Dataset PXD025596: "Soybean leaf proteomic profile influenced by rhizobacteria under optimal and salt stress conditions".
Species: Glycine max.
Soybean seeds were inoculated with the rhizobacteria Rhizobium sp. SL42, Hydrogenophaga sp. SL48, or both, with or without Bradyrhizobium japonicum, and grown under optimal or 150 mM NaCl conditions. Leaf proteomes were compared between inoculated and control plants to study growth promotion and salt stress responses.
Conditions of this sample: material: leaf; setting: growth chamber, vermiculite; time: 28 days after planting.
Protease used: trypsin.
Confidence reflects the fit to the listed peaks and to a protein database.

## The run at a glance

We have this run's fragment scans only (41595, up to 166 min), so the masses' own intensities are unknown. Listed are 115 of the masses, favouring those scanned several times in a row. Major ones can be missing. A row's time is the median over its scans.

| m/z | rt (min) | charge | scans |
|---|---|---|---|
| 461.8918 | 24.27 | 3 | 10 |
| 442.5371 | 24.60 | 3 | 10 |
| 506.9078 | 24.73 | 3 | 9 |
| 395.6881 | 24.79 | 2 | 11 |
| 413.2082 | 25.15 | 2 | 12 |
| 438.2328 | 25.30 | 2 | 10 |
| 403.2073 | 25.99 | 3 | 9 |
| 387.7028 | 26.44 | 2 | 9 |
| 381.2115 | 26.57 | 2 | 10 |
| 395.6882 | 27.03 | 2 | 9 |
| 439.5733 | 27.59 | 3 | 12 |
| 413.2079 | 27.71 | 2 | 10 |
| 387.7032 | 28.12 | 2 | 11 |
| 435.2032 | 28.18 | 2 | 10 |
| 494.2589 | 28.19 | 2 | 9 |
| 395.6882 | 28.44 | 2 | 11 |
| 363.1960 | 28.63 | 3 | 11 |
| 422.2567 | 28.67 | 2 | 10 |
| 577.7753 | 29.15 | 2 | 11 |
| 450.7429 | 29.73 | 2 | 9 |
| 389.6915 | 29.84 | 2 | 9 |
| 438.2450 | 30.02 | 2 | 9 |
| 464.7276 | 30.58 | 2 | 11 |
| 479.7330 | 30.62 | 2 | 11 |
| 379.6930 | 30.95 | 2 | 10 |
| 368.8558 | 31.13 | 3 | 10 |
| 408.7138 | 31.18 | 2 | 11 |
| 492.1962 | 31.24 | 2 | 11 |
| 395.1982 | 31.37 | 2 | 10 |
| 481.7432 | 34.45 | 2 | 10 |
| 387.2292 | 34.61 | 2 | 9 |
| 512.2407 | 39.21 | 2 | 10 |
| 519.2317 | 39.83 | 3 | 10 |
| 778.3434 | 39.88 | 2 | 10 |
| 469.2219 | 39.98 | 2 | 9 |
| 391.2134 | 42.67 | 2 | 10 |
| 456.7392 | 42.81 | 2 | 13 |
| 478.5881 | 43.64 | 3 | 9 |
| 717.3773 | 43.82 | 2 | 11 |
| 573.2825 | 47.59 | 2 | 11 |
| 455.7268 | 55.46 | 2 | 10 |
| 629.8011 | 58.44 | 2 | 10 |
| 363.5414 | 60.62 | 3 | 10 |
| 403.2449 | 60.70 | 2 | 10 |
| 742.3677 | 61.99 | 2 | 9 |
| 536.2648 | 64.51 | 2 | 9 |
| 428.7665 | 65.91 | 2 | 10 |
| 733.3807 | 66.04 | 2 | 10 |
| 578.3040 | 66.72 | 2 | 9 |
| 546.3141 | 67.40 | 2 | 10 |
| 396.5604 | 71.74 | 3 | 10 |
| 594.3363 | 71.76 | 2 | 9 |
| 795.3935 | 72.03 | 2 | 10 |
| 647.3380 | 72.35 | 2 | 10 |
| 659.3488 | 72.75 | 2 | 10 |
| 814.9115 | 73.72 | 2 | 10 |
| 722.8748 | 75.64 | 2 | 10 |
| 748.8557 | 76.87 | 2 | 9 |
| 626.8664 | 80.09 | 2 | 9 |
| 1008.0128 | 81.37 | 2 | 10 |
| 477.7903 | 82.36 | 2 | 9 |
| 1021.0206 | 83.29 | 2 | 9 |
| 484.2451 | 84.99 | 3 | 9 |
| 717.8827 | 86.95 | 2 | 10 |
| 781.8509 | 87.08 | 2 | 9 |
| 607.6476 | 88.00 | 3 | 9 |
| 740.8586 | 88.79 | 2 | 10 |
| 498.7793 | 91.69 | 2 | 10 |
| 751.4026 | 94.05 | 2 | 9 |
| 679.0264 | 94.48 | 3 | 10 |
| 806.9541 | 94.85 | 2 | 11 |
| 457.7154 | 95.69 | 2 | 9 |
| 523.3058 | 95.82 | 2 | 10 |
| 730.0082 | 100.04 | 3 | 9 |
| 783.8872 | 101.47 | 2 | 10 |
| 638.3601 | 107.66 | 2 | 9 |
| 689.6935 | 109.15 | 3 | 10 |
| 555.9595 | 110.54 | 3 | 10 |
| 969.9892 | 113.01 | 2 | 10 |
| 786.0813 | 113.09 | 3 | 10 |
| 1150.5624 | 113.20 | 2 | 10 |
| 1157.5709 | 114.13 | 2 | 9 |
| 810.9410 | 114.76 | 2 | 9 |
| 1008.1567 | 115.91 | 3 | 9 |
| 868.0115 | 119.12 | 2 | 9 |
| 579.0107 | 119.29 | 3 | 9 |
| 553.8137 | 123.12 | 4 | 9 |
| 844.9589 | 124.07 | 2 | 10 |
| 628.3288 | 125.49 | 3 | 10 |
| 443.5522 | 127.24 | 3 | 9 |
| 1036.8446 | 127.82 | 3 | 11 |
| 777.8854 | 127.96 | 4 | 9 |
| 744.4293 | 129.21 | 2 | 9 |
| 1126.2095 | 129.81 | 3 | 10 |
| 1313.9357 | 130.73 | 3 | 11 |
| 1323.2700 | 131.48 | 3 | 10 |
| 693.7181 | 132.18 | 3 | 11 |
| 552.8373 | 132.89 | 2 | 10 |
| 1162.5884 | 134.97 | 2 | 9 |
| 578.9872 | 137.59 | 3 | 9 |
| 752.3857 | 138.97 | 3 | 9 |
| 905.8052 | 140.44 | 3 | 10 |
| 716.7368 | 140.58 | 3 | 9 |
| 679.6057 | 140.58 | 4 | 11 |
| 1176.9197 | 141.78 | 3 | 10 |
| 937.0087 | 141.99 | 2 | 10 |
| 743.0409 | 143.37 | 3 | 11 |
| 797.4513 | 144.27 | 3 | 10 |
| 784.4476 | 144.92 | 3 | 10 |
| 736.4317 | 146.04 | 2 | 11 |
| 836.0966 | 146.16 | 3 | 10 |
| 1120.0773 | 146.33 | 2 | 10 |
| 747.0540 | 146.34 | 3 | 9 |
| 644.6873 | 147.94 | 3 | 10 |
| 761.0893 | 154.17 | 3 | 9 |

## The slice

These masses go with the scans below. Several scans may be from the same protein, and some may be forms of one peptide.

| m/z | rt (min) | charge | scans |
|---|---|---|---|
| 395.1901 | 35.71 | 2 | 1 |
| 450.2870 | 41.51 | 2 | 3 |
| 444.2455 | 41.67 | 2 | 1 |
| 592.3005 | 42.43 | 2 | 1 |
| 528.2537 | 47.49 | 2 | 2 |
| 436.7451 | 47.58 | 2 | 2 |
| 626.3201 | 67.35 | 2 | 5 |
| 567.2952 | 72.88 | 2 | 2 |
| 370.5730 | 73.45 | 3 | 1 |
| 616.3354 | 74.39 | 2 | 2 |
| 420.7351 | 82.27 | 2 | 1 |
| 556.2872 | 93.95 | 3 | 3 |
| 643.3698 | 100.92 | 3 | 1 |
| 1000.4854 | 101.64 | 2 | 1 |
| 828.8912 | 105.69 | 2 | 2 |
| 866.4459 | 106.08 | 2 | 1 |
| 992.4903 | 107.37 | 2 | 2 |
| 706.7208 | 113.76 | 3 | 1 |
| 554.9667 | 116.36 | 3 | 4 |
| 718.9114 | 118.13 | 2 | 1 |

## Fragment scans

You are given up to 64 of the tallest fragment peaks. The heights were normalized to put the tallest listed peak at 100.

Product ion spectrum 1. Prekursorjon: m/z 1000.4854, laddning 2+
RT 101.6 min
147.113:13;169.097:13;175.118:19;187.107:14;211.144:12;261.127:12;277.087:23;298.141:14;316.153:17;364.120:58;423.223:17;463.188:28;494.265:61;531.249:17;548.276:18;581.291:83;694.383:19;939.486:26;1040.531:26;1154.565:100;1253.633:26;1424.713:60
Explained peaks:
y1 +K: 147.11
y3 +FE: 423.22
y4 +A: 494.27
y5 +S: 581.29
y6 +L: 694.38
y9 +SSA: 939.49
y10 +T: 1040.53
y11 +N: 1154.57
y12 +V: 1253.63
y14 +GN: 1424.71
b2 +VS: 187.11
b3 +E: 316.15
b4 +M[Oxidation]: 463.19
b2-H2O: 169.10
b3-H2O: 298.14
M[Oxidation]L internal: 261.13
EM[Oxidation] internal: 277.09
SEM[Oxidation] internal: 364.12
Likeliest peptide: VSEM[Oxidation]LGNVNTSSALSAFEK
Posterior probability: 99%
Protein: Membrane-associated 30 kDa protein, chloroplastic (LOC100781742, A0A0R0H2I0)

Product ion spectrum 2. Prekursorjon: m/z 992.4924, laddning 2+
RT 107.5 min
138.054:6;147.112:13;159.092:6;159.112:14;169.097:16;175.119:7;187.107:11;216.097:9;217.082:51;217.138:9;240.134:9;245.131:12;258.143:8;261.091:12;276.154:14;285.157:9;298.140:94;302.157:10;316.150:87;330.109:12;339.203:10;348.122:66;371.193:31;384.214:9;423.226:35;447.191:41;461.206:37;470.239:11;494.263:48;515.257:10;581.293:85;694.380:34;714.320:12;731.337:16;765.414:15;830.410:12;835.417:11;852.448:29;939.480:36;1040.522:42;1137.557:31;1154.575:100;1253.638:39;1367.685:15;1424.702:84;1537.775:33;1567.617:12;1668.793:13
Relative to scan 1, the neutral mass is about 15.99 Da lighter. Recurring here: that scan's y4, y5, y6, y9, y10, y11, y12 and y14. Moved by the same mass: scan 1's b4 to 447.19.
Explained peaks:
y1 +K: 147.11
y2 +E: 276.15
y3 +F: 423.23
y4 +A: 494.26
y5 +S: 581.29
y6 +L: 694.38
y7 +A: 765.41
y8 +S: 852.45
y9 +S: 939.48
y9++: 470.24
y10 +T: 1040.52
y11 +N: 1154.58
y12 +V: 1253.64
y13 +N: 1367.69
y14 +G: 1424.70
y15 +L: 1537.78
y16 +M: 1668.79
b2 +VS: 187.11
b3 +E: 316.15
b4 +M: 447.19
b7 +LGN: 731.34
b8 +V: 830.41
y2-H2O: 258.14
y8-NH3: 835.42
y11-NH3: 1137.56
b2-H2O: 169.10
b3-H2O: 298.14
b7-NH3: 714.32
a2: 159.11
NT internal: 216.10
SE internal: 217.08
ML-CO internal: 217.14
ML internal: 245.13
EM internal: 261.09
LGN internal: 285.16
SEM-H2O internal: 330.11
SEM internal: 348.12
SEML internal: 461.21
Likeliest peptide: VSEMLGNVNTSSALSAFEK
Posterior probability: 99%
Protein: Membrane-associated 30 kDa protein, chloroplastic (LOC100781742, A0A0R0H2I0)

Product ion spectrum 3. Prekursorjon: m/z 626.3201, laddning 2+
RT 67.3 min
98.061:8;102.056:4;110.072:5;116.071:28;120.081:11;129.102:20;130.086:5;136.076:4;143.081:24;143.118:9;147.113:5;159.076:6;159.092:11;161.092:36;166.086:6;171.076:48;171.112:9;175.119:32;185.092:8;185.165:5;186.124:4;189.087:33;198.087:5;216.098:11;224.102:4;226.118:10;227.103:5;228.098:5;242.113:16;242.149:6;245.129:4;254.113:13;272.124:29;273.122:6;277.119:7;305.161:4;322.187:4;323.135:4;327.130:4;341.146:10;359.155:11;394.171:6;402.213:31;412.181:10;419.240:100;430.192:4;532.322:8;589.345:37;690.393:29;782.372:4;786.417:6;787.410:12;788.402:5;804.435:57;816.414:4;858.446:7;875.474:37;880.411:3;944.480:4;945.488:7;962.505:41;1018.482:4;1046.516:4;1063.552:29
Explained peaks:
y1 +R: 175.12
y2 +F: 322.19
y3 +P: 419.24
y4 +I: 532.32
y5 +G: 589.35
y6 +T: 690.39
y7 +N: 804.44
y8 +A: 875.47
y9 +S: 962.51
y10 +T: 1063.55
b2 +ST: 189.09
y2-NH3: 305.16
y3-NH3: 402.21
y7-NH3: 787.41
y8-NH3: 858.45
y10-NH3: 1046.52
b2-H2O: 171.08
b3-H2O: 272.12
b4-H2O: 359.16
b5-H2O: 430.19
a2: 161.09
GI-CO internal: 143.12
SA internal: 159.08
GI internal: 171.11
NT-H2O internal: 198.09
NT internal: 216.10
PF internal: 245.13
immonium F: 120.08
Likeliest peptide: STTSANTGIPFR
Posterior probability: 99%
Protein: Membrane-associated 30 kDa protein, chloroplastic (LOC100781742, A0A0R0H2I0)

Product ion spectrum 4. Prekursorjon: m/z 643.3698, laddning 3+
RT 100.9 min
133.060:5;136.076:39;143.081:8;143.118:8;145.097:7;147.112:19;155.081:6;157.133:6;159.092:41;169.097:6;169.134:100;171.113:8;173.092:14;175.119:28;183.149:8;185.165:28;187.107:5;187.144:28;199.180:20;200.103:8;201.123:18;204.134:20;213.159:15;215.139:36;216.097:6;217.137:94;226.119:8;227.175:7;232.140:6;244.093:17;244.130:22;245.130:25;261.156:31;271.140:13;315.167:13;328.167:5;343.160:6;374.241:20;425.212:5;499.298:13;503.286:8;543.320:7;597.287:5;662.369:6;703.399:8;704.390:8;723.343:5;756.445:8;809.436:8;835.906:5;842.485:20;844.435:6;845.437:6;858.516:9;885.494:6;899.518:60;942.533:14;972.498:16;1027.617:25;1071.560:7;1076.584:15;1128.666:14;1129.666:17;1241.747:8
Explained peaks:
y1 +K: 147.11
y2 +G: 204.13
y3 +G: 261.16
y4 +L: 374.24
y5 +E: 503.29
y7 +SL: 703.40
y9 +PV: 899.52
y10 +K: 1027.62
y11 +T: 1128.67
y12 +L: 1241.75
y15++ +AAQ: 756.45
y17++ +TA: 842.49
b2 +IM: 245.13
y2-NH3: 187.11
y3-NH3: 244.13
b3-H2O: 328.17
a2: 217.14
AAQ internal: 271.14
TAAA internal: 315.17
y11 13C: 1129.67
Likeliest peptide: IMTAAAQLTKPVSLELGGK
Posterior probability: 99%
Protein: aminobutyraldehyde dehydrogenase (BADH1, B0M1A6)

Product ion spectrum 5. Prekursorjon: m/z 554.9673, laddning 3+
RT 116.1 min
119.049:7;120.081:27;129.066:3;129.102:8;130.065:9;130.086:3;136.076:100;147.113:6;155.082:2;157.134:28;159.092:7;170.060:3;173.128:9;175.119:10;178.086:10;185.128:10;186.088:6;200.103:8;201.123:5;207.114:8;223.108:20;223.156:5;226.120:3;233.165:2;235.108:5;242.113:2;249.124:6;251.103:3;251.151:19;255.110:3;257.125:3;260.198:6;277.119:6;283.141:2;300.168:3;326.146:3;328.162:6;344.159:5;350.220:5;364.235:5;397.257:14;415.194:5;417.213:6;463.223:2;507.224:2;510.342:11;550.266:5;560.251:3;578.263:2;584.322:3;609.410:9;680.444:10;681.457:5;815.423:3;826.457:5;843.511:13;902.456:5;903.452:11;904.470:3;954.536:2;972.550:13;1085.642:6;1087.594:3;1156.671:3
Explained peaks:
y1 +K: 147.11
y2 +L: 260.20
y3 +H: 397.26
y4 +L: 510.34
y5 +V: 609.41
y6 +A: 680.44
y7 +Y: 843.51
y8 +E: 972.55
y9 +I: 1085.64
y10 +A: 1156.67
b2 +YS: 251.10
b6: 507.22
b7 +A: 578.26
y1-H2O: 129.10
y1-NH3: 130.09
y8-H2O: 954.54
b7-H2O: 560.25
a2: 223.11
a7: 550.27
GA internal: 129.07
AI-CO internal: 157.13
AI internal: 185.13
GAG internal: 186.09
AGA internal: 200.10
YA-CO internal: 207.11
LH-CO internal: 223.16
YA internal: 235.11
LH internal: 251.15
GAGA internal: 257.13
VLH internal: 350.22
LHL internal: 364.24
EYAV internal: 463.22
immonium Y: 136.08
Likeliest peptide: YSGAGAAIEYAVLHLK
Posterior probability: 99%
Protein: Carbonic anhydrase (LOC100803945, A0A0R0KQU5)

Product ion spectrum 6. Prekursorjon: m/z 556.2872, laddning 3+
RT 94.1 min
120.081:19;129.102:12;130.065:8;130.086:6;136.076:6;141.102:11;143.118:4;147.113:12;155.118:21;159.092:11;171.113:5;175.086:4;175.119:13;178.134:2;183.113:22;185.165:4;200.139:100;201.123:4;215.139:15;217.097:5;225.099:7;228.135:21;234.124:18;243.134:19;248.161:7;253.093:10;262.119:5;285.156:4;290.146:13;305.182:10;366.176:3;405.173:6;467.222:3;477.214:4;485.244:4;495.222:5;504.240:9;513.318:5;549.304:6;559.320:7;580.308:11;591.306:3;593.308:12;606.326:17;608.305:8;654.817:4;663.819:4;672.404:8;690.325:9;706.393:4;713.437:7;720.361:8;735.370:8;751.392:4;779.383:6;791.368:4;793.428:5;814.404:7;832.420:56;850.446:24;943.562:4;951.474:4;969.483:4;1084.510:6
Explained peaks:
y1 +K: 147.11
y2 +T: 248.16
y3 +G: 305.18
y5 +PF: 549.30
y6 +G: 606.33
y7 +E: 735.37
y8 +P: 832.42
y9 +H: 969.48
y9++: 485.24
y10 +D: 1084.51
y12++ +EI: 663.82
y13++ +L: 720.36
b2 +NI: 228.14
b11++: 608.31
y1-H2O: 129.10
y1-NH3: 130.09
y8-H2O: 814.40
y9-H2O: 951.47
y12-H2O++: 654.82
a2: 200.14
LE-CO internal: 215.14
DH-CO internal: 225.10
LE internal: 243.13
DH internal: 253.09
IDH internal: 366.18
EIDH internal: 495.22
immonium F: 120.08
Likeliest peptide: NILEIDHPEGPFGTK
Posterior probability: 99%
Protein: Uncharacterized protein (LOC100780886, C6TAW8)
Likely also present: IVEHGGWPTWVDDR, charge 3, m/z 556.27; its peaks: y1 175.12, y2 290.15, y3 405.17, y4 504.24, b6 593.31, y5 690.33, b7 779.38, y6 791.37

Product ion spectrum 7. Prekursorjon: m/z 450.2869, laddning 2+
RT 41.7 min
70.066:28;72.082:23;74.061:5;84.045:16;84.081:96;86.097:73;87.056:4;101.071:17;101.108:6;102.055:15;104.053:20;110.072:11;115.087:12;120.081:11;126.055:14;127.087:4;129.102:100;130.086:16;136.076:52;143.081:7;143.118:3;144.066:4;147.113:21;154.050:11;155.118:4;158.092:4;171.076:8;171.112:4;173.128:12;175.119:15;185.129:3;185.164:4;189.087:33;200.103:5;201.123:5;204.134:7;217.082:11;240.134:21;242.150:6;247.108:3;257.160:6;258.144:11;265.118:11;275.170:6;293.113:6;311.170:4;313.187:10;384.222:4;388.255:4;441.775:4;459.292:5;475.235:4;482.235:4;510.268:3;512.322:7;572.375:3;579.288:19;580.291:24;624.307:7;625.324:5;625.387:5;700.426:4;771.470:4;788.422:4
Explained peaks:
y1 +K: 147.11
y2 +Q: 275.17
y3 +L: 388.26
y4 +A: 459.29
y5 +L: 572.38
y7 +AQ: 771.47
b5: 512.32
y1-H2O: 129.10
y1-NH3: 130.09
y2-H2O: 257.16
y2-NH3: 258.14
b3-NH3: 311.17
a1: 101.11
precursor-NH3++: 441.78
immonium Q-NH3: 84.05
immonium K-NH3: 84.08
immonium L/I: 86.10
immonium Q: 101.07
Likeliest peptide: KAQLALQK
Posterior probability: 99%
Protein: Membrane-associated 30 kDa protein, chloroplastic (LOC100781742, A0A0R0H2I0)

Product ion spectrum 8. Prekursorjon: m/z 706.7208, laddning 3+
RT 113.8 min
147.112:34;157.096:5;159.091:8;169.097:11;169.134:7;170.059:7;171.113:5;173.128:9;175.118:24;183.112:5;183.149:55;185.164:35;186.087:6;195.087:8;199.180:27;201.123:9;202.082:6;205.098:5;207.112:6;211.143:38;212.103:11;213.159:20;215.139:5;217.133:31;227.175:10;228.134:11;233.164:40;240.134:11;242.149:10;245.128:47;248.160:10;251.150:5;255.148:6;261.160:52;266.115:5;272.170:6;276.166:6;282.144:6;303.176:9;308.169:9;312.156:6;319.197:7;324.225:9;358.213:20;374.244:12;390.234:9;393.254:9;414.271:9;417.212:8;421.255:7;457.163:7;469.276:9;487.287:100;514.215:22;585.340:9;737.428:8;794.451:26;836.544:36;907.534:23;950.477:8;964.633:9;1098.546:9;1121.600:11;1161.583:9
Explained peaks:
y1 +K: 147.11
y2 +T: 248.16
y3 +A: 319.20
y4 +A: 390.23
y5 +P: 487.29
y7 +HI: 737.43
y8 +G: 794.45
y9 +I: 907.53
b2 +FP: 245.13
b3 +I: 358.21
b5 +IN: 585.34
b10: 1098.55
y5-H2O: 469.28
a2: 217.13
PAA internal: 240.13
IGH internal: 308.17
PII internal: 324.23
IIGH internal: 421.26
PATED internal: 514.22
Likeliest peptide: FPIINPATEDIIGHIPAATK
Posterior probability: 90%
Protein: aminobutyraldehyde dehydrogenase (BADH1, B0M1A6)

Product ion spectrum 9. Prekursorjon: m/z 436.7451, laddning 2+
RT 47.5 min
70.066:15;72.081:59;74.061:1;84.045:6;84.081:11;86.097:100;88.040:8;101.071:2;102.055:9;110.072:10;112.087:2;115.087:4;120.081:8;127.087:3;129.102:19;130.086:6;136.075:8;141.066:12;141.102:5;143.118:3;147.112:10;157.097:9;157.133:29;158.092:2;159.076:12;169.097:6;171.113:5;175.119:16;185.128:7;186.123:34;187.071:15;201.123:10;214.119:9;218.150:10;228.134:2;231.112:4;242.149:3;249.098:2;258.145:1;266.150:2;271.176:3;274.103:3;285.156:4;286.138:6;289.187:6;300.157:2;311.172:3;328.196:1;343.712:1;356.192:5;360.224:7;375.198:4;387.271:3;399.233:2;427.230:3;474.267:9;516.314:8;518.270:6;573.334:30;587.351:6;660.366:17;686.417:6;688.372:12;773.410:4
Explained peaks:
y1 +K: 147.11
y2 +A: 218.15
y3 +A: 289.19
y4 +A: 360.22
y6 +GV: 516.31
y7 +G: 573.33
y8 +L: 686.42
y8++: 343.71
b2 +AD: 187.07
b3 +L: 300.16
y1-H2O: 129.10
y1-NH3: 130.09
y2-NH3: 201.12
y3-H2O: 271.18
a2: 159.08
LG-CO internal: 143.12
LG internal: 171.11
GGV internal: 214.12
LGG internal: 228.13
VAA internal: 242.15
GGVA internal: 285.16
immonium V: 72.08
immonium K-NH3: 84.08
immonium L/I: 86.10
immonium D: 88.04
Likeliest peptide: ADLGGVAAAK
Posterior probability: 99%
Protein: Carbonic anhydrase (LOC100803945, A0A0R0KQU5)
Likely also present: VGEIVAER, charge 2, m/z 436.75; its peaks: b2 157.10, y1 175.12, b3 286.14, y3 375.20, y4 474.27, y5 587.35, y7 773.41

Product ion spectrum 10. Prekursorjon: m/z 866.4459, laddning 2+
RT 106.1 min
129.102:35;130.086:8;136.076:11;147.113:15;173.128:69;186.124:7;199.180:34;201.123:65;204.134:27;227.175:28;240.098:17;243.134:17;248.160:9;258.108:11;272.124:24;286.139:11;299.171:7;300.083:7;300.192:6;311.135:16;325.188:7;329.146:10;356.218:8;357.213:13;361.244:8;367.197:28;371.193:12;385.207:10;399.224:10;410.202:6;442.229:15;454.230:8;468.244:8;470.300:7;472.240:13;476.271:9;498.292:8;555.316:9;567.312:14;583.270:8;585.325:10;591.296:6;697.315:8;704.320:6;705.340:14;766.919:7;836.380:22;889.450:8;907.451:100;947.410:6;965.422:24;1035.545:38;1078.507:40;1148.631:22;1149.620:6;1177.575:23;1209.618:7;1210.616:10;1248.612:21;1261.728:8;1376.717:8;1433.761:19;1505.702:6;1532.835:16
Explained peaks:
y1 +K: 147.11
y2 +T: 248.16
y3 +L: 361.24
y4 +D: 476.27
y5 +D: 591.30
y6 +N: 705.34
y7 +M: 836.38
y8 +E: 965.42
y9 +L: 1078.51
y10 +V: 1177.58
y11 +A: 1248.61
y13 +EQ: 1505.70
b2 +IL: 227.18
b3 +E: 356.22
b5 +QA: 555.32
y1-H2O: 129.10
y1-NH3: 130.09
y8-H2O: 947.41
a2: 199.18
QAV internal: 299.17
EQA-H2O internal: 311.14
EQA internal: 329.15
LEQ internal: 371.19
LEQA internal: 442.23
Likeliest peptide: ILEQAVLEMNDDLTK
Posterior probability: 99%
Protein: Membrane-associated 30 kDa protein, chloroplastic (LOC100781742, A0A0R0H2I0)
Likely also present: TVVGDLLKPLNSEYGK, charge 2, m/z 866.98; its peaks: b2 201.12, y2 204.13, b3 300.19, b4 357.21, y3 367.20, b5 472.24, y5 583.27, b6 585.33, y6 697.32, y8 907.45, y9 1035.55, y10 1148.63, y13 1433.76, y14 1532.84

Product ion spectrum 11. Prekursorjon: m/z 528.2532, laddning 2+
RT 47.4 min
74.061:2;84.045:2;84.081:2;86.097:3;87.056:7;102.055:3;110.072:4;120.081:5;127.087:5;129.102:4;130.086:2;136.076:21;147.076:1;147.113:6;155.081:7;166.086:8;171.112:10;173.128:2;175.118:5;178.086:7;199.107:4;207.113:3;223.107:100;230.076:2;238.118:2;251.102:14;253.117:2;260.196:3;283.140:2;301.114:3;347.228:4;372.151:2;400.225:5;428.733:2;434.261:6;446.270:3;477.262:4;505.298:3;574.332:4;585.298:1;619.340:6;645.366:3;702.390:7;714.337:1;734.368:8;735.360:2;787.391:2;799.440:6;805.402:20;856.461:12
Explained peaks:
y1 +K: 147.11
y2 +L: 260.20
y3 +S: 347.23
y4 +S: 434.26
y5 +A: 505.30
y6 +N: 619.34
y7 +D: 734.37
y8 +A: 805.40
b2 +SY: 251.10
y1-H2O: 129.10
y1-NH3: 130.09
y8-H2O: 787.39
a2: 223.11
DN internal: 230.08
ADN internal: 301.11
ADNA internal: 372.15
immonium K-NH3: 84.08
immonium L/I: 86.10
immonium N: 87.06
immonium Y: 136.08
Likeliest peptide: SYADNASSLK
Posterior probability: 99%
Protein: Membrane-associated 30 kDa protein, chloroplastic (LOC100781742, A0A0R0H2I0)
Likely also present: TPGPGAQSALR, charge 2, m/z 527.78; its peaks: y1 175.12, b2 199.11, y4 446.27, y5 574.33, y6 645.37, y7 702.39, y8 799.44, y9 856.46

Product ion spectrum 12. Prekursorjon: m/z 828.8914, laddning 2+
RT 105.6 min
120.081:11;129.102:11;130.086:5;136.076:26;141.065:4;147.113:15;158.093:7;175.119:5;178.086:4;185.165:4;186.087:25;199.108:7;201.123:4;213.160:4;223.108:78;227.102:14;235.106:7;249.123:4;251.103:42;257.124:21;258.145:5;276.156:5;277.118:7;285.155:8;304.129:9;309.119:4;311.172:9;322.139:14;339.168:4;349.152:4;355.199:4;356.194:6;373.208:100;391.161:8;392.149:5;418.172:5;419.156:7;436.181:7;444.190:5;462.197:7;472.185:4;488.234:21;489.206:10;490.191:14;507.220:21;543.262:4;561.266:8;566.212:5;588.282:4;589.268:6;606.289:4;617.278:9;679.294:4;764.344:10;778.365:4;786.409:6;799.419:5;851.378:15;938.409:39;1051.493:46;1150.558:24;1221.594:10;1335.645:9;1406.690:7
Explained peaks:
y1 +K: 147.11
y2 +E: 276.16
y3 +P: 373.21
y4 +D: 488.23
y5 +E: 617.28
y6 +F: 764.34
y7 +S: 851.38
y8 +S: 938.41
y9 +L: 1051.49
y10 +V: 1150.56
y11 +A: 1221.59
y12 +N: 1335.65
y13 +A: 1406.69
b2 +SY: 251.10
b3 +A: 322.14
b4 +N: 436.18
b5 +A: 507.22
b6 +V: 606.29
y1-H2O: 129.10
y1-NH3: 130.09
y2-H2O: 258.15
y3-H2O: 355.20
b3-H2O: 304.13
b4-H2O: 418.17
b4-NH3: 419.16
b5-H2O: 489.21
b5-NH3: 490.19
b6-H2O: 588.28
b6-NH3: 589.27
a2: 223.11
AN-CO internal: 158.09
VL-CO internal: 185.17
AN internal: 186.09
PE-CO internal: 199.11
LS internal: 201.12
VL internal: 213.16
PE internal: 227.10
YA internal: 235.11
FE-CO internal: 249.12
ANA internal: 257.12
FE internal: 277.12
NAV internal: 285.16
YAN internal: 349.15
ANAV internal: 356.19
immonium F: 120.08
immonium Y: 136.08
Likeliest peptide: SYANAVLSSFEDPEK
Posterior probability: 99%
Protein: Membrane-associated 30 kDa protein, chloroplastic (LOC100781742, A0A0R0H2I0)

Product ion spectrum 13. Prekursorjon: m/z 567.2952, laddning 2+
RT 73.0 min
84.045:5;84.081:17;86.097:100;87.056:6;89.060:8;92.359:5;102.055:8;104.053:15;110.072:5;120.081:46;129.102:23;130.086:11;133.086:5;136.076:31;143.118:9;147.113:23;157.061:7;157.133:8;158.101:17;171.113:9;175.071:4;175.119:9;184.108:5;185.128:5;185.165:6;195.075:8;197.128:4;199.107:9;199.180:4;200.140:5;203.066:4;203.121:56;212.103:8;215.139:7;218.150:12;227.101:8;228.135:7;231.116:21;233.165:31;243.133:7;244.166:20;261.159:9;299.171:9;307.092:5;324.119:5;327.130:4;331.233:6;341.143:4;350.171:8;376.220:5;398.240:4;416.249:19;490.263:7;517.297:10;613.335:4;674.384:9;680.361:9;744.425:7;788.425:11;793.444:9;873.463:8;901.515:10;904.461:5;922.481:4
Explained peaks:
y1 +K: 147.11
y2 +A: 218.15
y3 +L: 331.23
y5 +GE: 517.30
y6 +Y: 680.36
y7 +L: 793.44
y8 +E: 922.48
b2 +NP: 212.10
b3 +E: 341.14
y1-H2O: 129.10
y1-NH3: 130.09
y2-H2O: 200.14
b2-NH3: 195.08
b3-NH3: 324.12
a1: 87.06
a2: 184.11
immonium E-H2O: 84.05
immonium K-NH3: 84.08
immonium L/I: 86.10
immonium E: 102.06
immonium Y: 136.08
Likeliest peptide: NPELYGELAK
Posterior probability: 99%
Protein: a variant or close relative of Carbonic anhydrase (LOC100803945, A0A0R0KQU5)

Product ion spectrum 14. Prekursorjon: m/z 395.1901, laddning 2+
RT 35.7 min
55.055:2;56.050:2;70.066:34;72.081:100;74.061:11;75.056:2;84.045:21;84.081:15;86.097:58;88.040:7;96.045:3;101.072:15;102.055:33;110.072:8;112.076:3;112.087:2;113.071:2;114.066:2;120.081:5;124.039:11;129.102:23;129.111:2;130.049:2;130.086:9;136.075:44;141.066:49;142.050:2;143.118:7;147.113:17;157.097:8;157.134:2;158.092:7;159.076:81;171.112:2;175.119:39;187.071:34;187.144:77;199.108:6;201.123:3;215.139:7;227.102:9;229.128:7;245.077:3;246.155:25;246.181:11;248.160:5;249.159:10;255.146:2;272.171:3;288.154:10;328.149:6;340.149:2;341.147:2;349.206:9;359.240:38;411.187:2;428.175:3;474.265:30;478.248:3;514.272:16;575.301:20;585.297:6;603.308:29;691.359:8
Explained peaks:
y1 +R: 175.12
y2 +A: 246.16
y3 +L: 359.24
y4 +D: 474.27
y5 +E: 603.31
b2 +GE: 187.07
y1-NH3: 158.09
y2-NH3: 229.13
y5-H2O: 585.30
a2: 159.08
immonium E-H2O: 84.05
immonium L/I: 86.10
immonium D: 88.04
immonium E: 102.06
immonium R-NH3: 112.09
Likeliest peptide: GEEDLAR
Posterior probability: 98%
Protein: Membrane-associated 30 kDa protein, chloroplastic (LOC100781742, A0A0R0H2I0)

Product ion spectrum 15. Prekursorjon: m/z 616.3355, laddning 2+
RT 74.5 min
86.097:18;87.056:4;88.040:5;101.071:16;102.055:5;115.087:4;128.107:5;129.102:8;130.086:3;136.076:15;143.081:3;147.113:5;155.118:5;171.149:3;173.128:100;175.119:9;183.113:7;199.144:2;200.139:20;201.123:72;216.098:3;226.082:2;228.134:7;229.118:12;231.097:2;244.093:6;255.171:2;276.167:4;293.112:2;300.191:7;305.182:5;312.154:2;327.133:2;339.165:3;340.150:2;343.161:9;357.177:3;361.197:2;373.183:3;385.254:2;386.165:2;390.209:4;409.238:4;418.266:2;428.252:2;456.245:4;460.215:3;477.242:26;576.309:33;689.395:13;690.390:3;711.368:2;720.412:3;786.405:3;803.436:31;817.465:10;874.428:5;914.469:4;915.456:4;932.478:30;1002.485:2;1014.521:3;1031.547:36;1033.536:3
Explained peaks:
y1 +R: 175.12
y2 +T: 276.17
y3 +N: 390.21
y4 +S: 477.24
y5 +V: 576.31
y6 +L: 689.40
y7 +N: 803.44
y8 +E: 932.48
y9 +V: 1031.55
b2 +TV: 201.12
b3 +V: 300.19
y3-NH3: 373.18
y4-NH3: 460.22
y7-NH3: 786.41
y8-H2O: 914.47
y8-NH3: 915.46
y9-NH3: 1014.52
b2-H2O: 183.11
a2: 173.13
VV-CO internal: 171.15
VV internal: 199.14
NL-CO internal: 200.14
NT internal: 216.10
EN-H2O internal: 226.08
NL internal: 228.13
VE internal: 229.12
EN internal: 244.09
ENL-H2O internal: 339.17
VEN internal: 343.16
ENL internal: 357.18
VENL internal: 456.25
immonium L/I: 86.10
immonium N: 87.06
immonium E: 102.06
Likeliest peptide: TVVENLVSNTR
Posterior probability: 99%
Protein: Membrane-associated 30 kDa protein, chloroplastic (LOC100781742, A0A0R0H2I0)

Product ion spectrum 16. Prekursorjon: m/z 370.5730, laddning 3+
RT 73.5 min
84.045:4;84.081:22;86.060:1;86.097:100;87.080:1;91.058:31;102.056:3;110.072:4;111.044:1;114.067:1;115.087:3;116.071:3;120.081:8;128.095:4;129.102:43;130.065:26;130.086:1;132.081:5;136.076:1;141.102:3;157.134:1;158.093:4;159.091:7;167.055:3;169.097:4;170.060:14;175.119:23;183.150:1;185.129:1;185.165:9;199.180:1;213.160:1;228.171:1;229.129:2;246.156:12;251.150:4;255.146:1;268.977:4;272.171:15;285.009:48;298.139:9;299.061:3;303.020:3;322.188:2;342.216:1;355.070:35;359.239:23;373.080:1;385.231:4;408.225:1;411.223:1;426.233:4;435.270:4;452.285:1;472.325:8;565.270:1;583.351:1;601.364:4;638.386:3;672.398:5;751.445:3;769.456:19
Explained peaks:
y1 +R: 175.12
y2 +A: 246.16
y3 +L: 359.24
y4 +I: 472.33
y5 +E: 601.36
y6 +A: 672.40
y7 +P: 769.46
y7++: 385.23
b2 +LV: 213.16
b6: 638.39
y1-NH3: 158.09
y2-NH3: 229.13
y3-NH3: 342.22
y5-H2O: 583.35
y7-H2O: 751.45
a2: 185.17
PAE internal: 298.14
PAEI internal: 411.22
KPAE internal: 426.23
immonium E-H2O: 84.05
immonium K-NH3: 84.08
immonium L/I: 86.10
immonium E: 102.06
Likeliest peptide: LVKPAEILAR
Posterior probability: 99%
Protein: Glutathione hydrolase (LOC100797040, A0A0R0EUL8)

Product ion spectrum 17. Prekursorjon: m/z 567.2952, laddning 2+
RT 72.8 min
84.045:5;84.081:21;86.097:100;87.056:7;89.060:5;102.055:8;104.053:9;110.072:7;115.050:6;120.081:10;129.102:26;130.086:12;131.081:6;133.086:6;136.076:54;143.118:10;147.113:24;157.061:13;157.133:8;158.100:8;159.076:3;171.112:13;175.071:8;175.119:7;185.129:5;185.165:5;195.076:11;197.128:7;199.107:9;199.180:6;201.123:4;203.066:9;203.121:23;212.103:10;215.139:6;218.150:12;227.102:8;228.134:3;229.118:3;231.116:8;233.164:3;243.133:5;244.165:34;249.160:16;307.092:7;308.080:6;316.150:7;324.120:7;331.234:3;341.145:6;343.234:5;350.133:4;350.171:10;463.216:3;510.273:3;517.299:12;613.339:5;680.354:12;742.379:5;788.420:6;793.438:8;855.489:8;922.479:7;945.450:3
Same precursor as scan 13 and at about the same time. Recurring here: scan 13's b3, y1, y2, y3, y5, y6, y7 and y8.
Explained peaks:
y1 +K: 147.11
y2 +A: 218.15
y3 +L: 331.23
y5 +GE: 517.30
y6 +Y: 680.35
y7 +L: 793.44
y8 +E: 922.48
y9++ +P: 510.27
b2 +NP: 212.10
b3 +E: 341.15
y1-H2O: 129.10
y1-NH3: 130.09
y2-NH3: 201.12
b2-NH3: 195.08
b3-NH3: 324.12
a1: 87.06
LA-CO internal: 157.13
LA internal: 185.13
PE-CO internal: 199.11
EL-CO internal: 215.14
PE internal: 227.10
EL internal: 243.13
YGE internal: 350.13
ELYG internal: 463.22
immonium E-H2O: 84.05
immonium K-NH3: 84.08
immonium L/I: 86.10
immonium E: 102.06
immonium Y: 136.08
Likeliest peptide: NPELYGELAK
Posterior probability: 99%
Protein: a variant or close relative of Carbonic anhydrase (LOC100803945, A0A0R0KQU5)

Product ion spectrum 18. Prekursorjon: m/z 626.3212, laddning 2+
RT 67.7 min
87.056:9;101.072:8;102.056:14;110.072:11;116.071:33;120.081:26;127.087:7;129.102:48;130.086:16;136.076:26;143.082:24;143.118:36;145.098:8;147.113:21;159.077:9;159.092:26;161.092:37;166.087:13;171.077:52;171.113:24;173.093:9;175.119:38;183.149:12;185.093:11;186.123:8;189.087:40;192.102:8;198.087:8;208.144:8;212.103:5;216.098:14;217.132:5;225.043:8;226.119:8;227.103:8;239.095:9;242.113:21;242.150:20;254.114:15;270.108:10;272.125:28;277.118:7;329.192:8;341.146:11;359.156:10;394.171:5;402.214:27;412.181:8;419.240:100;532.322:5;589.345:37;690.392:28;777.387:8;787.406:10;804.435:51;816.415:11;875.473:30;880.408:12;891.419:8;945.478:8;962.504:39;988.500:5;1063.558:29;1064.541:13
Same precursor as scan 3 and at about the same time. The peaks in common include that scan's y3, y4, y5, y6, y7, y8, y9 and y10.
Explained peaks:
y1 +R: 175.12
y3 +PF: 419.24
y4 +I: 532.32
y5 +G: 589.35
y6 +T: 690.39
y7 +N: 804.44
y8 +A: 875.47
y9 +S: 962.50
y10 +T: 1063.56
b2 +ST: 189.09
y3-NH3: 402.21
y7-NH3: 787.41
y9-NH3: 945.48
b2-H2O: 171.08
b3-H2O: 272.13
b4-H2O: 359.16
a2: 161.09
GI-CO internal: 143.12
SA internal: 159.08
GI internal: 171.11
NT-H2O internal: 198.09
NT internal: 216.10
immonium N: 87.06
immonium F: 120.08
Likeliest peptide: STTSANTGIPFR
Posterior probability: 99%
Protein: Membrane-associated 30 kDa protein, chloroplastic (LOC100781742, A0A0R0H2I0)

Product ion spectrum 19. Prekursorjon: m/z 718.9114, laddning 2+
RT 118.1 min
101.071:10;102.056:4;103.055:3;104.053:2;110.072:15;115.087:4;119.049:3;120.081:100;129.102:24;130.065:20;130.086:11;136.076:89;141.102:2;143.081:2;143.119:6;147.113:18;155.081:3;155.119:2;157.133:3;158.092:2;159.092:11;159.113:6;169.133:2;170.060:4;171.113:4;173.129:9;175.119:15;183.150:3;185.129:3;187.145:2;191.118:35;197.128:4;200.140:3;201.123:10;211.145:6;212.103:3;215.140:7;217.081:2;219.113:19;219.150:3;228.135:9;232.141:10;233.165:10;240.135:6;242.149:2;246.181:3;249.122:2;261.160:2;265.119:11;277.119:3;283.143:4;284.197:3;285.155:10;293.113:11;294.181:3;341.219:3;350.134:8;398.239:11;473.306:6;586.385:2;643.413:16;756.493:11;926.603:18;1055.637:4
Explained peaks:
y1 +K: 147.11
y2 +V: 246.18
y4 +NL: 473.31
y5 +L: 586.39
y6 +G: 643.41
y7 +I: 756.49
y9 +GL: 926.60
y10 +E: 1055.64
b2 +AF: 219.11
y1-H2O: 129.10
y1-NH3: 130.09
a2: 191.12
GL-CO internal: 143.12
GL internal: 171.11
LN-CO internal: 200.14
LN internal: 228.14
YE-CO internal: 265.12
GLI internal: 284.20
GLN internal: 285.16
YE internal: 293.11
LNL internal: 341.22
YEG internal: 350.13
IGLN internal: 398.24
immonium E: 102.06
immonium F: 120.08
immonium Y: 136.08
Likeliest peptide: AFYEGLIGLNLVK
Posterior probability: 99%
Protein: Glutathione hydrolase (LOC100797040, A0A0R0EUL8)

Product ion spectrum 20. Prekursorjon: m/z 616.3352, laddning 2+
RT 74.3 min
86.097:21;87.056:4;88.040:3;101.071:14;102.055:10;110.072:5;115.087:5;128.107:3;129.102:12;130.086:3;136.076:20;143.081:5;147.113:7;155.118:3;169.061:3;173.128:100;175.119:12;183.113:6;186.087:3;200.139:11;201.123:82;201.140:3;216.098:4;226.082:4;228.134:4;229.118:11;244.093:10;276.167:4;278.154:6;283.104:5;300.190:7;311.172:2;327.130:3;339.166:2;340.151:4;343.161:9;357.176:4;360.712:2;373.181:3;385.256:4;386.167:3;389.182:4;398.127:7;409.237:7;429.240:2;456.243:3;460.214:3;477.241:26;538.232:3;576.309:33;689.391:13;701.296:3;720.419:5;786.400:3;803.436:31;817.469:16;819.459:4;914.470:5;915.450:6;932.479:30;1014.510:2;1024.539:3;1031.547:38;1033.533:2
The same precursor as scan 15 and at about the same time. Shared peaks include scan 15's y1, y2, y4, y5, y6, y7, y8 and y9.
Explained peaks:
y1 +R: 175.12
y2 +T: 276.17
y4 +SN: 477.24
y5 +V: 576.31
y6 +L: 689.39
y7 +N: 803.44
y8 +E: 932.48
y9 +V: 1031.55
b2 +TV: 201.12
b3 +V: 300.19
y3-NH3: 373.18
y4-NH3: 460.21
y8-H2O: 914.47
y8-NH3: 915.45
b2-H2O: 183.11
a2: 173.13
NL-CO internal: 200.14
NT internal: 216.10
EN-H2O internal: 226.08
NL internal: 228.13
VE internal: 229.12
EN internal: 244.09
ENL-H2O internal: 339.17
VEN internal: 343.16
ENL internal: 357.18
VENL internal: 456.24
immonium L/I: 86.10
immonium N: 87.06
immonium E: 102.06
Likeliest peptide: TVVENLVSNTR
Posterior probability: 99%
Protein: Membrane-associated 30 kDa protein, chloroplastic (LOC100781742, A0A0R0H2I0)

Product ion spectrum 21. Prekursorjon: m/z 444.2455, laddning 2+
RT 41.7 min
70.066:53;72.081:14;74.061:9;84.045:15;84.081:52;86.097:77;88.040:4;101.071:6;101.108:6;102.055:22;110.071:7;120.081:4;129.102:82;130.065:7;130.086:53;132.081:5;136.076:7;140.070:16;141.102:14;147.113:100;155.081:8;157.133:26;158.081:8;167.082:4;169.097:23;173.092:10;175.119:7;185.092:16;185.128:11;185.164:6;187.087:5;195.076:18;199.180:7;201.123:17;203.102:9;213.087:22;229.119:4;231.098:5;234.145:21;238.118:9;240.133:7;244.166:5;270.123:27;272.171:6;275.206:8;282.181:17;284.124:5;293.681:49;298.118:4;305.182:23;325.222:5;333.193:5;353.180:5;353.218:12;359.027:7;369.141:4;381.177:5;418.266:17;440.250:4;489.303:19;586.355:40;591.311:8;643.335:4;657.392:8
Explained peaks:
y1 +K: 147.11
y2 +S: 234.15
y3 +A: 305.18
y4 +L: 418.27
y5 +A: 489.30
y6 +P: 586.36
y6++: 293.68
y7 +A: 657.39
b2 +ET: 231.10
y1-H2O: 129.10
y1-NH3: 130.09
y4-NH3++: 201.12
b2-H2O: 213.09
b3-H2O: 284.12
b4-H2O: 381.18
a1: 102.06
a2: 203.10
AP-CO internal: 141.10
TA-H2O internal: 155.08
AL-CO internal: 157.13
AP internal: 169.10
TA internal: 173.09
AL internal: 185.13
APA internal: 240.13
PAL internal: 282.18
APAL internal: 353.22
PALAS internal: 440.25
immonium P: 70.07
immonium T: 74.06
immonium E-H2O: 84.05
immonium K-NH3: 84.08
immonium L/I: 86.10
immonium K: 101.11
Likeliest peptide: ETAPALASK
Posterior probability: 99%
Protein: Glutathione hydrolase (LOC100797040, A0A0R0EUL8)

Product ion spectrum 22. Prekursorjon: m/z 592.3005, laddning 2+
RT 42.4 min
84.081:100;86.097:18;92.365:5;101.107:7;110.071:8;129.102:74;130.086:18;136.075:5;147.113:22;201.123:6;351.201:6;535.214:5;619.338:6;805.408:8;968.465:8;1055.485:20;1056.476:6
Relative to scan 11, this peptide measures about 128.09 Da heavier. Recurring here: scan 11's y1, y6 and y8.
Explained peaks:
y1 +K: 147.11
y6: 619.34
y8 +AD: 805.41
y9 +Y: 968.47
y10 +S: 1055.49
y1-H2O: 129.10
y1-NH3: 130.09
a1: 101.11
a3: 351.20
immonium K-NH3: 84.08
immonium L/I: 86.10
immonium Y: 136.08
Likeliest peptide: KSYADNASSLK
Posterior probability: 99%
Protein: Membrane-associated 30 kDa protein, chloroplastic (LOC100781742, A0A0R0H2I0)

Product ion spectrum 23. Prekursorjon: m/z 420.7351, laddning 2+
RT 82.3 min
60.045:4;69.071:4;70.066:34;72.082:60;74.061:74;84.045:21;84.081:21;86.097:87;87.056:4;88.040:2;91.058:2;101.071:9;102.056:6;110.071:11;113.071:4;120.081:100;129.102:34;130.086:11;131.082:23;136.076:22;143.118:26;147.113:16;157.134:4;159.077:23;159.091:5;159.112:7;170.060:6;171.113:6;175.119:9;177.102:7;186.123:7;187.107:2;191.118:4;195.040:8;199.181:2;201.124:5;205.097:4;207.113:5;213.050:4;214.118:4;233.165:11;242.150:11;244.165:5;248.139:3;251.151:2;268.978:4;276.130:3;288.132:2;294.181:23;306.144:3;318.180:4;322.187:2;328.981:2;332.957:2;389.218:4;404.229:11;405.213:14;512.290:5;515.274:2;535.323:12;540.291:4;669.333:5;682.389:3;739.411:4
Explained peaks:
y1 +K: 147.11
y2 +F: 294.18
y4 +IQ: 535.32
y5 +F: 682.39
y6 +G: 739.41
b2 +TG: 159.08
b3 +F: 306.14
y1-H2O: 129.10
y1-NH3: 130.09
y3-H2O: 404.23
y3-NH3: 405.21
b3-H2O: 288.13
a1: 74.06
a2: 131.08
GF-CO internal: 177.10
GF internal: 205.10
IQ internal: 242.15
GFI internal: 318.18
FIQ internal: 389.22
immonium Q-NH3: 84.05
immonium K-NH3: 84.08
immonium L/I: 86.10
immonium Q: 101.07
immonium F: 120.08
Likeliest peptide: TGFIQFK
Posterior probability: 85%
Other possibilities: other (15%)
Protein: Carbonic anhydrase (LOC100803945, A0A0R0KQU5)

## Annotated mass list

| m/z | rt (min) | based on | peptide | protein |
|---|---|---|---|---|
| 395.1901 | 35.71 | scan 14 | GEEDLAR | Membrane-associated 30 kDa protein, chloroplastic (A0A0R0H2I0) |
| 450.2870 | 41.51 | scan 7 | KAQLALQK | Membrane-associated 30 kDa protein, chloroplastic (A0A0R0H2I0) |
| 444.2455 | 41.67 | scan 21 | ETAPALASK | Glutathione hydrolase (A0A0R0EUL8) |
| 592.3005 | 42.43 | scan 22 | KSYADNASSLK | Membrane-associated 30 kDa protein, chloroplastic (A0A0R0H2I0) |
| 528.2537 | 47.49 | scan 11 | SYADNASSLK | Membrane-associated 30 kDa protein, chloroplastic (A0A0R0H2I0) |
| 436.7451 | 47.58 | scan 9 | ADLGGVAAAK | Carbonic anhydrase (A0A0R0KQU5) |
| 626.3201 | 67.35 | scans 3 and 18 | STTSANTGIPFR | Membrane-associated 30 kDa protein, chloroplastic (A0A0R0H2I0) |
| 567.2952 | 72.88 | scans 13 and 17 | NPELYGELAK | a variant or close relative of Carbonic anhydrase (A0A0R0KQU5) |
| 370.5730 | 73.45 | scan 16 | LVKPAEILAR | Glutathione hydrolase (A0A0R0EUL8) |
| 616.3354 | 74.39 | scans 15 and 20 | TVVENLVSNTR | Membrane-associated 30 kDa protein, chloroplastic (A0A0R0H2I0) |
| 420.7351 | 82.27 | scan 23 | TGFIQFK | Carbonic anhydrase (A0A0R0KQU5) |
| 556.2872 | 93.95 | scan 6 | NILEIDHPEGPFGTK | Uncharacterized protein (C6TAW8) |
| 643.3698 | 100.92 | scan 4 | IMTAAAQLTKPVSLELGGK | BADH1 |
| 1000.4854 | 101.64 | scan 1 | VSEM[Oxidation]LGNVNTSSALSAFEK | Membrane-associated 30 kDa protein, chloroplastic (A0A0R0H2I0) |
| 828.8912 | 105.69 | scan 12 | SYANAVLSSFEDPEK | Membrane-associated 30 kDa protein, chloroplastic (A0A0R0H2I0) |
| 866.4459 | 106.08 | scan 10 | ILEQAVLEMNDDLTK | Membrane-associated 30 kDa protein, chloroplastic (A0A0R0H2I0) |
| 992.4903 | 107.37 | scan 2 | VSEMLGNVNTSSALSAFEK | Membrane-associated 30 kDa protein, chloroplastic (A0A0R0H2I0) |
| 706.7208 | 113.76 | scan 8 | FPIINPATEDIIGHIPAATK | BADH1 |
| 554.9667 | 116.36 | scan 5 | YSGAGAAIEYAVLHLK | Carbonic anhydrase (A0A0R0KQU5) |
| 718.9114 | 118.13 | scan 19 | AFYEGLIGLNLVK | Glutathione hydrolase (A0A0R0EUL8) |

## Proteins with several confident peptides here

- Scans 1, 2, 3, 7, 10, 11, 12, 14, 15, 18, 20 and 22: 9 peptides of Membrane-associated 30 kDa protein, chloroplastic (LOC100781742, A0A0R0H2I0). These scans cover residues 77-106, 138-152, 159-169, 177-187, 216-234 and 294-305 of its 323 residues.
- Scans 4 and 8: 2 peptides of aminobutyraldehyde dehydrogenase (BADH1, B0M1A6). These scans cover residues 25-44 and 246-264 of its 503 residues.
- Scans 5, 9, 13, 17 and 23: 4 peptides of Carbonic anhydrase (LOC100803945, A0A0R0KQU5) or of its close relatives.
- Scans 16, 19 and 21: 3 peptides of Glutathione hydrolase (LOC100797040, A0A0R0EUL8). These scans cover residues 150-158, 199-208 and 270-282 of its 624 residues.